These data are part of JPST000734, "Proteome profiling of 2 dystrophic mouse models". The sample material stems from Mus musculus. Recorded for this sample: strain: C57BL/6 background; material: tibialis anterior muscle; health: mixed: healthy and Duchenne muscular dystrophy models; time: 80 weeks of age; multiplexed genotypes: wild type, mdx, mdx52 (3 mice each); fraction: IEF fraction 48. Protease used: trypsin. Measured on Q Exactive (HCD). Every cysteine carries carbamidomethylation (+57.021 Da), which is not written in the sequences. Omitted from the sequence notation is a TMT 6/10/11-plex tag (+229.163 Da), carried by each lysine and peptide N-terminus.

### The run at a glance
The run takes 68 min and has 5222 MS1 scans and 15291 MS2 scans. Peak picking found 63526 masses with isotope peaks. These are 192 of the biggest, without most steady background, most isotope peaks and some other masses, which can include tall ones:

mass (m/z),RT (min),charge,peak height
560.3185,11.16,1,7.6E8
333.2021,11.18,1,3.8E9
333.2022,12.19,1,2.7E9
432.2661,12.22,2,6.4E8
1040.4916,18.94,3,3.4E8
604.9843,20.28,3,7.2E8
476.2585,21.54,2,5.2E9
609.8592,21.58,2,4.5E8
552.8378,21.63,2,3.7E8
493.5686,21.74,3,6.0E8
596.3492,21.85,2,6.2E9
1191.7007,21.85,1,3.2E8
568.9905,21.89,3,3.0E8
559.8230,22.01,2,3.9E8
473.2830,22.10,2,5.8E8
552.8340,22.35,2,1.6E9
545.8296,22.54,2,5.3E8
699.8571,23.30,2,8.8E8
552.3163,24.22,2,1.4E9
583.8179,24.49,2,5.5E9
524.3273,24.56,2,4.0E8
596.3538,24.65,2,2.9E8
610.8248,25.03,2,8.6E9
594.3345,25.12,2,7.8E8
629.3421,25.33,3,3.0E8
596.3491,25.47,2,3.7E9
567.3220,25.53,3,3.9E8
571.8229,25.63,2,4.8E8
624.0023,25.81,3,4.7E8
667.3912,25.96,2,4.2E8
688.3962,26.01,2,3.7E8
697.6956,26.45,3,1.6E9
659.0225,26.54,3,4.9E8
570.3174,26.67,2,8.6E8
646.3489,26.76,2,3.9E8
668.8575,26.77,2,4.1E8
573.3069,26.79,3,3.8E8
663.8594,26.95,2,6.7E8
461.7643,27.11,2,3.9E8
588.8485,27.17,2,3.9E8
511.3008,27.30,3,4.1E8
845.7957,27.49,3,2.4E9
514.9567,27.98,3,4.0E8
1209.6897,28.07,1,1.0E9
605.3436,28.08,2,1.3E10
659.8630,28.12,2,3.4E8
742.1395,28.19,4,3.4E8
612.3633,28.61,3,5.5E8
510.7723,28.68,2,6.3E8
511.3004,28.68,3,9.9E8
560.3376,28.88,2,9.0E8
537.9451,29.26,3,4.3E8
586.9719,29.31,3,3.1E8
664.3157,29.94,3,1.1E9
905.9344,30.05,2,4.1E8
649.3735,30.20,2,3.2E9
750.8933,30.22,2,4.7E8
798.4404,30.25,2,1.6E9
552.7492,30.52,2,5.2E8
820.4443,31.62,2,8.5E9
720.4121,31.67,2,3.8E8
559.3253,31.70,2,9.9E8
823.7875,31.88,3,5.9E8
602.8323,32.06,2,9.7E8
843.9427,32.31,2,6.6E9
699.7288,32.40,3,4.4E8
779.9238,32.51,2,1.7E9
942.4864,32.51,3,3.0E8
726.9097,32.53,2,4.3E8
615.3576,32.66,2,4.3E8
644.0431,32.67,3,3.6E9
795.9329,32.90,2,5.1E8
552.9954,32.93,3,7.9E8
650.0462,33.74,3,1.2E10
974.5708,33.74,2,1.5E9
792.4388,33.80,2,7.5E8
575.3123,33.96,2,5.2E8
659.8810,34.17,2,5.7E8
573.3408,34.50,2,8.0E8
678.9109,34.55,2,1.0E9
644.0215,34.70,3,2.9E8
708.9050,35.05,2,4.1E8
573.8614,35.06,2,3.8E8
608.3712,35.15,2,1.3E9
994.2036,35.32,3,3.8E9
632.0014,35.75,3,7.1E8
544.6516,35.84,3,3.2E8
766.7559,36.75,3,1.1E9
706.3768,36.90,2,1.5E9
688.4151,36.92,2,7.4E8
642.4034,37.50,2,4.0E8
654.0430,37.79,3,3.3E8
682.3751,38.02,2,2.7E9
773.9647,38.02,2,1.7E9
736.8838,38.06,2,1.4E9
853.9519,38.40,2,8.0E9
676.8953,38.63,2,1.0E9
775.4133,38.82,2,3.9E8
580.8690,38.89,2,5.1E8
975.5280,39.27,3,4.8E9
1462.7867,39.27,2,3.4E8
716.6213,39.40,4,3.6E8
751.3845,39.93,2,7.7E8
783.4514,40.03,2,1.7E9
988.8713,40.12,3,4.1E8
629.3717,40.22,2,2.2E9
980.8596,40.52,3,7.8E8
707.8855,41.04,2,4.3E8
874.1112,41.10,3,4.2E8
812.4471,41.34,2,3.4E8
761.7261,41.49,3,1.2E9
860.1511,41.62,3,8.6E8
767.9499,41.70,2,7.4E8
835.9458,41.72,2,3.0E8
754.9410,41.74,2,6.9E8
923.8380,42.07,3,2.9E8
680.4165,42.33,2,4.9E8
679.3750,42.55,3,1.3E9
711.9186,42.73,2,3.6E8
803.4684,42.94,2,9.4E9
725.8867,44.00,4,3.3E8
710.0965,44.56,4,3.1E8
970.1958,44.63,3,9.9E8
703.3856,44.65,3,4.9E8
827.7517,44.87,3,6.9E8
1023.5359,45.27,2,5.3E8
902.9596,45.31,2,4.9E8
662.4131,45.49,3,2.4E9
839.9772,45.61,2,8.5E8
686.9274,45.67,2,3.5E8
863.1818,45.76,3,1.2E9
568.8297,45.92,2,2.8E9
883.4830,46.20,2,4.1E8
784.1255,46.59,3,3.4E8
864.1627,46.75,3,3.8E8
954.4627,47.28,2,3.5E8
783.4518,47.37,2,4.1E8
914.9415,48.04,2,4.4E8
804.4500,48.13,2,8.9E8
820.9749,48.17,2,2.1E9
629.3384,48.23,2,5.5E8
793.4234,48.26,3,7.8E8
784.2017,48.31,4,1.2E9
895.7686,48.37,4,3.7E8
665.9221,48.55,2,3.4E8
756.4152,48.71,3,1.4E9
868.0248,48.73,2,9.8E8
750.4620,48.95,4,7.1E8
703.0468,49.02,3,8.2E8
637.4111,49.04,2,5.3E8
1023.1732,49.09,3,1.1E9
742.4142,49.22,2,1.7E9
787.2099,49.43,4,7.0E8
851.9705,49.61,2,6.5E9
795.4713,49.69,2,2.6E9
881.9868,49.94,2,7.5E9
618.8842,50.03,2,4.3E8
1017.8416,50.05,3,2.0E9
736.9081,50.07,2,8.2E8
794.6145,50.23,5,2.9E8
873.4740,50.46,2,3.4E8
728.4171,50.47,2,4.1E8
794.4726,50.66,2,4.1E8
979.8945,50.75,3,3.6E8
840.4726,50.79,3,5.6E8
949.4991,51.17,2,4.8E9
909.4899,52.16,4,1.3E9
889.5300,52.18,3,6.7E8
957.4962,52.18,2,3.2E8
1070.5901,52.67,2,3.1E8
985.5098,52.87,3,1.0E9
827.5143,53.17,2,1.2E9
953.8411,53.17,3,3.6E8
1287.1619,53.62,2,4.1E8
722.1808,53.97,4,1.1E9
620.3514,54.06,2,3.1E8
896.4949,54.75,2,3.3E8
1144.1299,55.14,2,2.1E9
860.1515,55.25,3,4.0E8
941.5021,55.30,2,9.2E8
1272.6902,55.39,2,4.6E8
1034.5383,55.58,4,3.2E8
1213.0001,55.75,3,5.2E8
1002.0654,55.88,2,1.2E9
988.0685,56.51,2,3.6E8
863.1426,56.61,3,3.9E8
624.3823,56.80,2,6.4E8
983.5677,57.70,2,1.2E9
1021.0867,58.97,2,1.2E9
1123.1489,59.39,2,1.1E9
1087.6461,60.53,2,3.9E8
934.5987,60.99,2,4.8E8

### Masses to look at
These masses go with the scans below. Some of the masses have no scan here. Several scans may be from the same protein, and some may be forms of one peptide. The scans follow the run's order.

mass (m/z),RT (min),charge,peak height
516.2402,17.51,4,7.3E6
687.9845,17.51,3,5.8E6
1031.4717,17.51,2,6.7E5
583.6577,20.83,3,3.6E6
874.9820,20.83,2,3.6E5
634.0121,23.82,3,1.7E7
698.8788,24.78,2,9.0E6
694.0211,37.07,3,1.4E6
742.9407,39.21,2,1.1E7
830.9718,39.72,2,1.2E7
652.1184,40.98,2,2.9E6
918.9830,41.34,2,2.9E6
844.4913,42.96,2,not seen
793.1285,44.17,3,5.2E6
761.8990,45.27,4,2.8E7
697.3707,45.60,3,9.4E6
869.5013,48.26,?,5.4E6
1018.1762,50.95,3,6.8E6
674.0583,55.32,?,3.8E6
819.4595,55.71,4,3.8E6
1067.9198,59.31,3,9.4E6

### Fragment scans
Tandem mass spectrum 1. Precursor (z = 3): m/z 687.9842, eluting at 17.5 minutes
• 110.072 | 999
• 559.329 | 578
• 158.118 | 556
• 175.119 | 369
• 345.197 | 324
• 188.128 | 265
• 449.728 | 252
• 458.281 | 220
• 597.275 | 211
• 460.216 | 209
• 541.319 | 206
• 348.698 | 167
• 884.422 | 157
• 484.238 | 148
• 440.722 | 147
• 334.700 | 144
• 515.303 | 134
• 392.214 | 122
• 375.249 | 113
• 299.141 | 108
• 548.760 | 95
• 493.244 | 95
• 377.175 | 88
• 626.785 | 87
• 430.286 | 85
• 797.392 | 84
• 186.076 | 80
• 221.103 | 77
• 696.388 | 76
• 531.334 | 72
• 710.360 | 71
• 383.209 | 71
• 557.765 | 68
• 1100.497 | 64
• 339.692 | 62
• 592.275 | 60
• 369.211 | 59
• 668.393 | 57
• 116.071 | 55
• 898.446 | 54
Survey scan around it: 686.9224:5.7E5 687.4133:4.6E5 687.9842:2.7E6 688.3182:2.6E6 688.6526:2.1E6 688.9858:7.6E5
Best candidate: DLTHSDSESSLHM[Oxidation]SDR
Chance of being right: 99%
Could also be: nothing close
Annotated peaks: immonium H (110.072); b3 (559.329); y1 (175.119); b1 (345.197); b6++ (449.728); b2 (458.281); y5-CH4SO (597.275); y4-CH4SO (460.216); b3-H2O (541.319); b4++ (348.698); y8-CH4SO (884.422); b7-H2O++ (484.238); b6-H2O++ (440.722); b5++ (392.214); b8-H2O++ (548.760); b7++ (493.244); y3 (377.175); a2 (430.286); y7-CH4SO (797.392); b4 (696.388); a3 (531.334); y6-CH4SO (710.360); b5-H2O++ (383.209); b8++ (557.765); y10-CH4SO (1100.497); b4-H2O++ (339.692); b9-H2O++ (592.275); a4 (668.393); b6 (898.446)

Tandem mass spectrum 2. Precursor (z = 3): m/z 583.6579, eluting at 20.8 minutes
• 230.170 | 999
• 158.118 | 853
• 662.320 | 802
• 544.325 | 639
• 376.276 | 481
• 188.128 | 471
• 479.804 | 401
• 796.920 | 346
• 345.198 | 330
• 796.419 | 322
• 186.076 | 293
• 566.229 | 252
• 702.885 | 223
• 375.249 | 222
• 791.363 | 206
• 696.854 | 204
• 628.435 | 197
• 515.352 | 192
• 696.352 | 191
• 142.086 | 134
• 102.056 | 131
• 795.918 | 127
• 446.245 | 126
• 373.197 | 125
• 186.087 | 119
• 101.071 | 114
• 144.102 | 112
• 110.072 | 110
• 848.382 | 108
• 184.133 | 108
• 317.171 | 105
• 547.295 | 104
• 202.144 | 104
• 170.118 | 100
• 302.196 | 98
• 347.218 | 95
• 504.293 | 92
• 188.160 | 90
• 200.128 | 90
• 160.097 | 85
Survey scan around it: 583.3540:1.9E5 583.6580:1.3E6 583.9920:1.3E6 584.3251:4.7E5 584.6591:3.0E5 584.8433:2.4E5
Best candidate: DTTDEGQQLRK
Chance of being right: 99%
Could also be: nothing close
Annotated peaks: tag ion (230.170); b4 (662.320); y7++ (544.325); y1 (376.276); y6++ (479.804); b1 (345.198); y10++ (702.885); b5 (791.363); y3-NH3 (628.435); y2-NH3 (515.352); immonium E (102.056); b2 (446.245); immonium Q (101.071); b6 (848.382); b3 (547.295)

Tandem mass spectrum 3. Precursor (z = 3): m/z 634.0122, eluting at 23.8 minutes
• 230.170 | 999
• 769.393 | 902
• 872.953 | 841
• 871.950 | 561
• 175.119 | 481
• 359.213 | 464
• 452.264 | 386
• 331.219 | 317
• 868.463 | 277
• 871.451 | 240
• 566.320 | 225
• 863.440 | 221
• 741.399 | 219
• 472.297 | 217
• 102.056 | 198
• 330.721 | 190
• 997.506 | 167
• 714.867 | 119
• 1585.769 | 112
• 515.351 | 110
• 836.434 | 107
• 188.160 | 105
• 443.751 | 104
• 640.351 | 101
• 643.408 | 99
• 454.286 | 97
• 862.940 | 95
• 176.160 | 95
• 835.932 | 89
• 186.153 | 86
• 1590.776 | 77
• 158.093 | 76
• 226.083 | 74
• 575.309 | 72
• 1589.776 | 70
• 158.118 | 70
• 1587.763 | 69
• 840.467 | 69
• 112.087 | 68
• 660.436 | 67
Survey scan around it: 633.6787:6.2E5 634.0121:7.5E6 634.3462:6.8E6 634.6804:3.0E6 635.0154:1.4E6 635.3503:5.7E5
Best candidate: unknown

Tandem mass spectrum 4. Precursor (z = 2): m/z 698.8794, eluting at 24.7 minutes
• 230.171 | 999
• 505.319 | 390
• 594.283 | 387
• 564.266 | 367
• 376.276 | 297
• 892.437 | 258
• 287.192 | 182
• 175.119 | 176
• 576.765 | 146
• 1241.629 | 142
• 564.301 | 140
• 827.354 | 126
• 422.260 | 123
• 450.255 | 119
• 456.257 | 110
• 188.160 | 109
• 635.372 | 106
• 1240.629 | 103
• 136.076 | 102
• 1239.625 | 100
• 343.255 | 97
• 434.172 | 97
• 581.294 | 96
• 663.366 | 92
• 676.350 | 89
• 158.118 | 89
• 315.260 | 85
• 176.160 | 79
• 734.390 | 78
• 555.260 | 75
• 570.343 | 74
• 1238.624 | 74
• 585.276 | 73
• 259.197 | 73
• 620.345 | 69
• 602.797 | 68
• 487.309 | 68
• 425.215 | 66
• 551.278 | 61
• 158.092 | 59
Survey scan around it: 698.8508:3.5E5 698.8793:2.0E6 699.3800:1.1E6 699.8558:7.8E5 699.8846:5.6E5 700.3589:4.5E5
Best candidate: GYNVNDEK
Chance of being right: 99%
Could also be: nothing close
Annotated peaks: tag ion (230.171); y2 (505.319); y1 (376.276); b6 (892.437); b1 (287.192); b3 (564.301); a2 (422.260); b2 (450.255); a4 (635.372); immonium Y (136.076); b4 (663.366); y4 (734.390); a1 (259.197); y3 (620.345); y2-H2O (487.309)

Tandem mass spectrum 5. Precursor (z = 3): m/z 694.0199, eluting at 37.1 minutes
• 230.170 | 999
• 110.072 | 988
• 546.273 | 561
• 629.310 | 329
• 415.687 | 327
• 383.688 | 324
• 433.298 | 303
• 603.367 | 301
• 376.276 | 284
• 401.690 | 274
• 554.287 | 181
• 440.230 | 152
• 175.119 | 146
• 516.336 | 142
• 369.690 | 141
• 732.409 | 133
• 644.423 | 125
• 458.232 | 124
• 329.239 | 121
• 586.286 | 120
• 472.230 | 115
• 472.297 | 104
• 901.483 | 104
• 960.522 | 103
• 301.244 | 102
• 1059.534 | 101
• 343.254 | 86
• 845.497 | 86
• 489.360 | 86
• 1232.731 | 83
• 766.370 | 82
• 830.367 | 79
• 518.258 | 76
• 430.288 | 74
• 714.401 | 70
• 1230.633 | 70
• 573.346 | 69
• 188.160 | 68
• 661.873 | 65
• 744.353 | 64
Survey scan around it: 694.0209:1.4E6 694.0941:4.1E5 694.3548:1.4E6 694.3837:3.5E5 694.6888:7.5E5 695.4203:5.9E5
Best candidate: NSDM[Oxidation]HLLDLESM[Oxidation]GK
Chance of being right: 90%
Could also be: nothing close
Annotated peaks: tag ion (230.170); immonium H (110.072); b3 (546.273); b4-CH4SO (629.310); b5++ (415.687); y2 (433.298); y4-CH4SO (603.367); y1 (376.276); y3-CH4SO (516.336); y5-CH4SO (732.409); b8++ (586.286); b6++ (472.230); y7-CH4SO (960.522); y6-CH4SO (845.497); b5-CH4SO (766.370); b5 (830.367)

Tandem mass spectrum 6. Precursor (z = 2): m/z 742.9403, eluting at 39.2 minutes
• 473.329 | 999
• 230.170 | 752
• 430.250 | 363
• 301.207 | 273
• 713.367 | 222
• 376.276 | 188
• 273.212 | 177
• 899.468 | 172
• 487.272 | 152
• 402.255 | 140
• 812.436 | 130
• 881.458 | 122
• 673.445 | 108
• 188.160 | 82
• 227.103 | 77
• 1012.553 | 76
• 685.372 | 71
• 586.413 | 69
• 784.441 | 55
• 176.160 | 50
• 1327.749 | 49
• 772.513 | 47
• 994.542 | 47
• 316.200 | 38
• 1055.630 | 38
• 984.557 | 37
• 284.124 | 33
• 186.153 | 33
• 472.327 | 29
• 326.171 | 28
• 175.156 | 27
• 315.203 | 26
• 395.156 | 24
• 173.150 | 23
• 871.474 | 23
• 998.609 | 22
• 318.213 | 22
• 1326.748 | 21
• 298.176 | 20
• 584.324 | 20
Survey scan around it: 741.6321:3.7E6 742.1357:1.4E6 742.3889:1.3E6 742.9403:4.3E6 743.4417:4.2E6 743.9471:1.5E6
Best candidate: AEGPEVSLPK
Chance of being right: 99%
Could also be: nothing close
Annotated peaks: y2 (473.329); tag ion (230.170); b2 (430.250); b1 (301.207); b5 (713.367); y1 (376.276); a1 (273.212); b7 (899.468); b3 (487.272); a2 (402.255); b6 (812.436); b7-H2O (881.458); y4 (673.445); internal-PE (227.103); b8 (1012.553); a5 (685.372); y3 (586.413); a6 (784.441); y5 (772.513); b8-H2O (994.542); y8 (1055.630); a8 (984.557); internal-EGP (284.124); internal-PEV (326.171); a7 (871.474); y7 (998.609); internal-SLP (298.176); b4 (584.324)

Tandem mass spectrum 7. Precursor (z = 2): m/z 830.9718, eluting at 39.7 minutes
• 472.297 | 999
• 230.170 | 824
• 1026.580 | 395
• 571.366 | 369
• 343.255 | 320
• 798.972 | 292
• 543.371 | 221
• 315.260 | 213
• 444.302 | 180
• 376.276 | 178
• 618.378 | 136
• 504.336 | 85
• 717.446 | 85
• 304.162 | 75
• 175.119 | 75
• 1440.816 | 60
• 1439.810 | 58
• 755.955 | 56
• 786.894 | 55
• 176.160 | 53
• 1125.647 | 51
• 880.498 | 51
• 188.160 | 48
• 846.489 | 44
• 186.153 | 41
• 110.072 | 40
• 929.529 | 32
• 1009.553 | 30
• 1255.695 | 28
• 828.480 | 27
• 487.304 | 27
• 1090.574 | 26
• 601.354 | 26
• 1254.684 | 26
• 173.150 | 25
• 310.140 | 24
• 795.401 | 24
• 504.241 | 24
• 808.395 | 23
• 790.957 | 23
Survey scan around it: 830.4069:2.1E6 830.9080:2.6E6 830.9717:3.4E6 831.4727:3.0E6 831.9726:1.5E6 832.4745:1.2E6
Best candidate: LEVPM[Oxidation]EVNQK
Chance of being right: 99%
Could also be: nothing close
Annotated peaks: b2 (472.297); tag ion (230.170); y7-CH4SO (1026.580); b3 (571.366); b1 (343.255); prec-CH4SO++ (798.972); a3 (543.371); a1 (315.260); a2 (444.302); y1 (376.276); y3 (618.378); y2 (504.336); y4 (717.446); y8-CH4SO (1125.647); b6-CH4SO (880.498); y5 (846.489); y6-CH4SO (929.529); y9-CH4SO 13C (1255.695); y5-H2O (828.480); y2-NH3 (487.304); y7 (1090.574); y3-NH3 (601.354); y9-CH4SO (1254.684)

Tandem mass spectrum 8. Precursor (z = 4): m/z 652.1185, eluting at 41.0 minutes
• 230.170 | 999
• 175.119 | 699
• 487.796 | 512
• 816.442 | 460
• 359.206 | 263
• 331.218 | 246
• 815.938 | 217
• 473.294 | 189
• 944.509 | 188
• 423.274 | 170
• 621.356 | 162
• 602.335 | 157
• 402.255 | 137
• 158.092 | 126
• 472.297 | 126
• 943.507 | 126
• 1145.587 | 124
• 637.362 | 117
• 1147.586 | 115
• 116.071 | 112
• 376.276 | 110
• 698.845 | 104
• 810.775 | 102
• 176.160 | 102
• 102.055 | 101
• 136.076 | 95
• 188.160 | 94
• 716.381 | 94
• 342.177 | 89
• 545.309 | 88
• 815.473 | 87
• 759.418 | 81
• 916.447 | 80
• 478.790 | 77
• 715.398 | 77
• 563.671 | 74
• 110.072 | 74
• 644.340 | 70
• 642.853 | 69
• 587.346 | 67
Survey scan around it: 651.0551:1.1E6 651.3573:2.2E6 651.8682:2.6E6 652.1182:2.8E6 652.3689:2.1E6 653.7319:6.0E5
Best candidate: TAAENAEKIEDELKAER selected as M+1
Chance of being right: 99%
Could also be: nothing close
Annotated peaks: tag ion (230.170); y1 (175.119); y6++ (487.796); b11++ 13C (816.442); b1 (331.218); b11++ (815.938); b3 (473.294); y5++ (423.274); b4 (602.335); b2 (402.255); y1-NH3 (158.092); b8++ (637.362); immonium E (102.055); b5 (716.381); y7++ (545.309); y6-H2O++ (478.790); y10+++ (563.671)

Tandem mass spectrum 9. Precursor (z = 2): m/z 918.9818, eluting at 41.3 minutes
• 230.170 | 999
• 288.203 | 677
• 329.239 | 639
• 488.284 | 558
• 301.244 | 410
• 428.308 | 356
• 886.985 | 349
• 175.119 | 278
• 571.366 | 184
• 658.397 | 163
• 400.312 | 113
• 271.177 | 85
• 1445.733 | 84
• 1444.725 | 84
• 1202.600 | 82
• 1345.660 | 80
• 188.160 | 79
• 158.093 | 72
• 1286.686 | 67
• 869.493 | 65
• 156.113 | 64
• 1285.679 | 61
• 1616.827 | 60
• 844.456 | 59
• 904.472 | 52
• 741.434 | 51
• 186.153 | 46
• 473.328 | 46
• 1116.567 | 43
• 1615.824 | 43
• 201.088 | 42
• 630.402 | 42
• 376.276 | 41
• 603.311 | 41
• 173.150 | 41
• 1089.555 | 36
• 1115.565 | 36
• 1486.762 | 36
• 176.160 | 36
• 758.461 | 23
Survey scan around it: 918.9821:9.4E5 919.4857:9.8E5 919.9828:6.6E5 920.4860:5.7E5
Best candidate: VVETM[Oxidation]QSTLDAEIR
Chance of being right: 99%
Could also be: nothing close
Annotated peaks: tag ion (230.170); y2 (288.203); b1 (329.239); y4 (488.284); a1 (301.244); b2 (428.308); prec-CH4SO++ (886.985); y1 (175.119); b4 (658.397); a2 (400.312); y2-NH3 (271.177); y13-CH4SO 13C (1445.733); y13-CH4SO (1444.725); y12-CH4SO (1345.660); y1-NH3 (158.093); b10-CH4SO 13C (1286.686); b6-CH4SO (869.493); b10-CH4SO (1285.679); y8 (904.472); b5-CH4SO (741.434); y10-CH4SO 13C (1116.567); internal-AE (201.088); a4 (630.402); y5 (603.311); y10-CH4SO (1115.565)

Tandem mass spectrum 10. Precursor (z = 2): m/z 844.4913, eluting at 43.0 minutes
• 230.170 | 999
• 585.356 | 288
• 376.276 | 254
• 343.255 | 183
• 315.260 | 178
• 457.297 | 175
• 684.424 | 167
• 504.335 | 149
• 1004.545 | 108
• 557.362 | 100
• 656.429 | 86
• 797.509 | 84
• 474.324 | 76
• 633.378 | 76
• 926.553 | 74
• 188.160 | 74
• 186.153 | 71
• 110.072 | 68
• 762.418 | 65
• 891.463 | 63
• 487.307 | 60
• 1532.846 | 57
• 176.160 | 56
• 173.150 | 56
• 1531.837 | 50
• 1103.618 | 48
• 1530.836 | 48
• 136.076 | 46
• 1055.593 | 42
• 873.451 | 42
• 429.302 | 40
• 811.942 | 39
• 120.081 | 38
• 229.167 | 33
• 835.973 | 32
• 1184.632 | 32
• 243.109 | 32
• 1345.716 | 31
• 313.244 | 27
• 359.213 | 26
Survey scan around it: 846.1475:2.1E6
Best candidate: LNQVLEEEQK
Chance of being right: 90%
Could also be: nothing close
Annotated peaks: tag ion (230.170); b3 (585.356); y1 (376.276); b1 (343.255); a1 (315.260); b2 (457.297); b4 (684.424); y2 (504.335); y6 (1004.545); a3 (557.362); a4 (656.429); b5 (797.509); y3 (633.378); b6 (926.553); y4 (762.418); y5 (891.463); y2-NH3 (487.307); y7 (1103.618); b7 (1055.593); y5-H2O (873.451); a2 (429.302); prec-NH3++ (835.973); b8 (1184.632); internal-NQ (243.109); y9 (1345.716)

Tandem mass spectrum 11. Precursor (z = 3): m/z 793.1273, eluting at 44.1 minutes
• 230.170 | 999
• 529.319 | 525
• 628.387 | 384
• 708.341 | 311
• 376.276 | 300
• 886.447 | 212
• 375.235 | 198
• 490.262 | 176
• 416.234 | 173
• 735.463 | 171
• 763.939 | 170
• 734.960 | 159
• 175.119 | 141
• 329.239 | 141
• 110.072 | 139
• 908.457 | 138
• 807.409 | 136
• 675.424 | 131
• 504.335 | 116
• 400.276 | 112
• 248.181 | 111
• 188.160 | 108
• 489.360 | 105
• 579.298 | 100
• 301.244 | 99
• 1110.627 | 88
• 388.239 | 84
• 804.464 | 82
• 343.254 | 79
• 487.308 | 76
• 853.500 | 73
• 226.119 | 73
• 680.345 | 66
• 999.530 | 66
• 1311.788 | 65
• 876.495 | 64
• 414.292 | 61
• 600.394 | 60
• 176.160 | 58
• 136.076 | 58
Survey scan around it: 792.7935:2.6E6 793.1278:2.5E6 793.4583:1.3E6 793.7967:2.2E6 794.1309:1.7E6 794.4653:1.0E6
Best candidate: GEYEVTPPKLEGELK selected as M+1
Chance of being right: 99%
Could also be: nothing close
Annotated peaks: tag ion (230.170); b4 (708.341); y1 (376.276); b2 (416.234); y9++ 13C (735.463); y9++ (734.960); b6 (908.457); b5 (807.409); y4 (675.424); y2 (489.360); b3 (579.298); a2 (388.239); y5 (804.464); a4 (680.345); y3-H2O (600.394); immonium Y (136.076)

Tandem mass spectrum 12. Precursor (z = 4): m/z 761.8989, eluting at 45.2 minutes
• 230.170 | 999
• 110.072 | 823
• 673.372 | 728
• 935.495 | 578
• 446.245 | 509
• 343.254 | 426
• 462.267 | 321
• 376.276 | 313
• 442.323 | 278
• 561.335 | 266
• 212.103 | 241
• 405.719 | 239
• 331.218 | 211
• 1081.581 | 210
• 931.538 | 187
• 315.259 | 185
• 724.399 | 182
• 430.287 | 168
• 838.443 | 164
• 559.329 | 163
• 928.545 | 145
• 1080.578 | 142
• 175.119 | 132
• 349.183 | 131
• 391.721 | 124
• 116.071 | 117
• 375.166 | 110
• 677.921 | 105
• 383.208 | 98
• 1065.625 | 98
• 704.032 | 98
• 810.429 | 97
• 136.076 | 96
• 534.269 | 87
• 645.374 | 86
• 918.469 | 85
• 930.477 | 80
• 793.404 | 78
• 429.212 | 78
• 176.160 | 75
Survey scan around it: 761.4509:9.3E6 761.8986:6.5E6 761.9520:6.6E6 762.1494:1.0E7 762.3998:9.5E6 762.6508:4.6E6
Best candidate: TDLNHE[Methyl]NLKGGDDLDPNYVLSSR
Chance of being right: 75%
Could also be: nothing close
Annotated peaks: tag ion (230.170); immonium H (110.072); b4 (673.372); y8 (935.495); b2 (446.245); y4 (462.267); y5 (561.335); internal-PN (212.103); b5++ (405.719); b1 (331.218); y6 (724.399); y7 (838.443); b3 (559.329); y1 (175.119); y3 (349.183); internal-PNY (375.166); b15+++ (704.032); b5 (810.429); immonium Y (136.076); b7++ (534.269); a4 (645.374); y8-NH3 (918.469); b5-NH3 (793.404)

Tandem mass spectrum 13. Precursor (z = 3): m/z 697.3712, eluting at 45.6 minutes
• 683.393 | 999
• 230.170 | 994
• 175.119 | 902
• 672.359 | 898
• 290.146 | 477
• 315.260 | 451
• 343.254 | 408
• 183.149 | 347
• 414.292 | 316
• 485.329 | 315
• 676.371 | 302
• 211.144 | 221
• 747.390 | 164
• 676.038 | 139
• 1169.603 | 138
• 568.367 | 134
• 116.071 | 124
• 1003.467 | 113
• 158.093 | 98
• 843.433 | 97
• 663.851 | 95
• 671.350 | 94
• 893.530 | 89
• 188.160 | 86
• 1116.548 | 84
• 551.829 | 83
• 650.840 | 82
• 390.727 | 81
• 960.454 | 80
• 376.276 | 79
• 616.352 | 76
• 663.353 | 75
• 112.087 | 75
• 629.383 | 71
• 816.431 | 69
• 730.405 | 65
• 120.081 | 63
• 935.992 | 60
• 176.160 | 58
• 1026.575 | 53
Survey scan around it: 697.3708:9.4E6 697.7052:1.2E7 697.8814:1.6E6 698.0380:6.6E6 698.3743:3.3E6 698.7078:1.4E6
Best candidate: IAAM[Oxidation]DPIICTALREDR
Chance of being right: 90%
Could also be: nothing close
Annotated peaks: b5-CH4SO (683.393); tag ion (230.170); y1 (175.119); y11++ (672.359); y2 (290.146); a1 (315.260); b1 (343.254); internal-PI-CO (183.149); b2 (414.292); b3 (485.329); prec-CH4SO+++ 13C (676.371); internal-PI (211.144); b5 (747.390); prec-CH4SO+++ (676.038); b4-CH4SO (568.367); y8-NH3 (1003.467); y1-NH3 (158.093); y7-NH3 (843.433); y11-NH3++ (663.851); y5-NH3 (671.350); b7-CH4SO (893.530); y9-NH3 (1116.548); y11-H2O++ (663.353); immonium R-NH3 (112.087)

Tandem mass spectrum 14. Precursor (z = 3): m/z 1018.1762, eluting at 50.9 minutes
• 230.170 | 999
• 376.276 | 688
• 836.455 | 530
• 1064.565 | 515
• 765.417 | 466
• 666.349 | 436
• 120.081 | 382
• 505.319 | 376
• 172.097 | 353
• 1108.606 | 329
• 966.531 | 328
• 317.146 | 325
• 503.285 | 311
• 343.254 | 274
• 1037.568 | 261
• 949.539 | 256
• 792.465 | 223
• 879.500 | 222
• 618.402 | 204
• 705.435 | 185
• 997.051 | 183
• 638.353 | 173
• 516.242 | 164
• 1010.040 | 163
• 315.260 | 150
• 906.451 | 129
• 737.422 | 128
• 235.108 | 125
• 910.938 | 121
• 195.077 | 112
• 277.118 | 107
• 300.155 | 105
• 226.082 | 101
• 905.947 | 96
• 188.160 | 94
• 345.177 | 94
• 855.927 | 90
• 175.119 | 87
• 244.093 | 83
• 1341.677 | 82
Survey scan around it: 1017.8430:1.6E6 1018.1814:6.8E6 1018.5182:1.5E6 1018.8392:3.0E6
Best candidate: LCYVALDFE[Methyl]QE[Methyl]M[Oxidation]ATAASSSSLEK
Chance of being right: 85%
Could also be: nothing close
Annotated peaks: tag ion (230.170); y1 (376.276); b5 (836.455); b7 (1064.565); b4 (765.417); b3 (666.349); immonium F (120.081); y2 (505.319); y9 (1108.606); y7 (966.531); internal-AASS (317.146); b2 (503.285); b1 (343.254); y8 (1037.568); b6 (949.539); y5 (792.465); y6 (879.500); y3 (618.402); y4 (705.435); a3 (638.353); a1 (315.260); a4 (737.422); internal-ALD (300.155)

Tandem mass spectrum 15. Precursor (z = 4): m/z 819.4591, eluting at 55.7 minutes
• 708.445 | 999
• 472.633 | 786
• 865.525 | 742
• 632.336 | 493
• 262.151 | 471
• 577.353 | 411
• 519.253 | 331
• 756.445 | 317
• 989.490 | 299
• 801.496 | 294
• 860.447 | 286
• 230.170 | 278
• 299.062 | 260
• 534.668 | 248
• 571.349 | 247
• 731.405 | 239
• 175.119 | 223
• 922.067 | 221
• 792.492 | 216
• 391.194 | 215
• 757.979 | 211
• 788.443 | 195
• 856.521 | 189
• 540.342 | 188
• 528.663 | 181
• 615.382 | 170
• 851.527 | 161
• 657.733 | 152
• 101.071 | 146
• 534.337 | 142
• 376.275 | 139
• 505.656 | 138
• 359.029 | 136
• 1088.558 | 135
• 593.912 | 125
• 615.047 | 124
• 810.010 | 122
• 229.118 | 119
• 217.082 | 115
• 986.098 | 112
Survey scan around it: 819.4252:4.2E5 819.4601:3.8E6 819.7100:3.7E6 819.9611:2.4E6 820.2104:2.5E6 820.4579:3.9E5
Best candidate: KKLENDVSQLQSEVEEVIQESR
Chance of being right: 99%
Could also be: nothing close
Annotated peaks: b6++ (708.445); b6+++ (472.633); b9++ (865.525); y5 (632.336); y2 (262.151); b9+++ (577.353); y4 (519.253); y8 (989.490); b8++ (801.496); y7 (860.447); tag ion (230.170); b8+++ (534.668); y6 (731.405); y1 (175.119); b10++ (922.067); b8-H2O++ (792.492); y3 (391.194); b7++ (757.979); b9-H2O++ (856.521); b10+++ 13C (615.382); b11+++ (657.733); immonium Q (101.071); b7+++ (505.656); y9 (1088.558); b4++ (593.912); b10+++ (615.047); internal-EV (229.118); internal-SE (217.082); b11++ (986.098)

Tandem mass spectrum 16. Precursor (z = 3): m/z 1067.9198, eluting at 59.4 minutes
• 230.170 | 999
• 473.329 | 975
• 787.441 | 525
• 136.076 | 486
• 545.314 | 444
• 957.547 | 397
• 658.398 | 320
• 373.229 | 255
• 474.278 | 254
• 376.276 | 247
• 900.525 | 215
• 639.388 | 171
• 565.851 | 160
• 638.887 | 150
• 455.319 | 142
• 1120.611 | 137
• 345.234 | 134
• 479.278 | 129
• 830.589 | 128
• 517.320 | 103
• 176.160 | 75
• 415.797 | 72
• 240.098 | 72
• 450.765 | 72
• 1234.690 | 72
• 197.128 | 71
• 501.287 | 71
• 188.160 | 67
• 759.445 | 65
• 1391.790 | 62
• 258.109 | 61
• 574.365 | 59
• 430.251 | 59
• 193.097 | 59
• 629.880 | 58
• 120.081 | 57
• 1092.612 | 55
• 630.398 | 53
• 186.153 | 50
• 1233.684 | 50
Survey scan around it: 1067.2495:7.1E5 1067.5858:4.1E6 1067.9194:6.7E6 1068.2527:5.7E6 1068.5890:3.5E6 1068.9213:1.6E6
Best candidate: no reliable match

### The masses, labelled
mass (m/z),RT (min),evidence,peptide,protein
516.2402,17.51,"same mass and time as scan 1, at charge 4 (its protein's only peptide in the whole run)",DLTHSDSESSLHM[Oxidation]SDR,Stim1 (rests on one peptide)
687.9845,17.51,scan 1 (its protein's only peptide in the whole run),DLTHSDSESSLHM[Oxidation]SDR,Stim1 (rests on one peptide)
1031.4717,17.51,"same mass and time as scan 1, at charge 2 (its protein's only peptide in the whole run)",DLTHSDSESSLHM[Oxidation]SDR,Stim1 (rests on one peptide)
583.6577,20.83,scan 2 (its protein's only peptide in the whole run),DTTDEGQQLRK,Eif2b5 (rests on one peptide)
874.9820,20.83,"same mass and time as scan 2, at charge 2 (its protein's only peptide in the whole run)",DTTDEGQQLRK,Eif2b5 (rests on one peptide)
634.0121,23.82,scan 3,unknown,-
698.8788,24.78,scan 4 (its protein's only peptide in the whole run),GYNVNDEK,Basp1 (rests on one peptide)
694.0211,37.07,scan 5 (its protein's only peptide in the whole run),NSDM[Oxidation]HLLDLESM[Oxidation]GK,Rabgap1 (rests on one peptide)
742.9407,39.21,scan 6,AEGPEVSLPK,Ahnak
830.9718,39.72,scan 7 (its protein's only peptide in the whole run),LEVPM[Oxidation]EVNQK,Bcam (rests on one peptide)
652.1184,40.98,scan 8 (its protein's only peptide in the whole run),TAAENAEKIEDELKAER selected as M+1,Lrrfip2 (rests on one peptide)
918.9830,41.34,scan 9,VVETM[Oxidation]QSTLDAEIR,Myh8
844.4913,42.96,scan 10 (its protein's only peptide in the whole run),LNQVLEEEQK,Coq9 (rests on one peptide)
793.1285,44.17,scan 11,GEYEVTPPKLEGELK selected as M+1,Ahnak
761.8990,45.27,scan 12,TDLNHE[Methyl]NLKGGDDLDPNYVLSSR (uncertain),"Ckm, if the peptide is right"
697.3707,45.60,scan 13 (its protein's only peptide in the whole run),IAAM[Oxidation]DPIICTALREDR,Pank4 (rests on one peptide)
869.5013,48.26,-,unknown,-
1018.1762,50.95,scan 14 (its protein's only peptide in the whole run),LCYVALDFE[Methyl]QE[Methyl]M[Oxidation]ATAASSSSLEK,Actg1 (or a close relative) (rests on one peptide)
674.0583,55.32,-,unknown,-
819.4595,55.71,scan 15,KKLENDVSQLQSEVEEVIQESR,Myh8
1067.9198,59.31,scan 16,unknown,-

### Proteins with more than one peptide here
- Scans 6 and 11: 2 peptides of AHNAK nucleoprotein (Ahnak, E9Q616). These scans cover residues 714-728 and 1268-1277 of its 5656 residues.
- Scans 9 and 15: 2 peptides of Myosin-8 (Myh8, P13542). These scans cover residues 1596-1609 and 1731-1752 of its 1937 residues.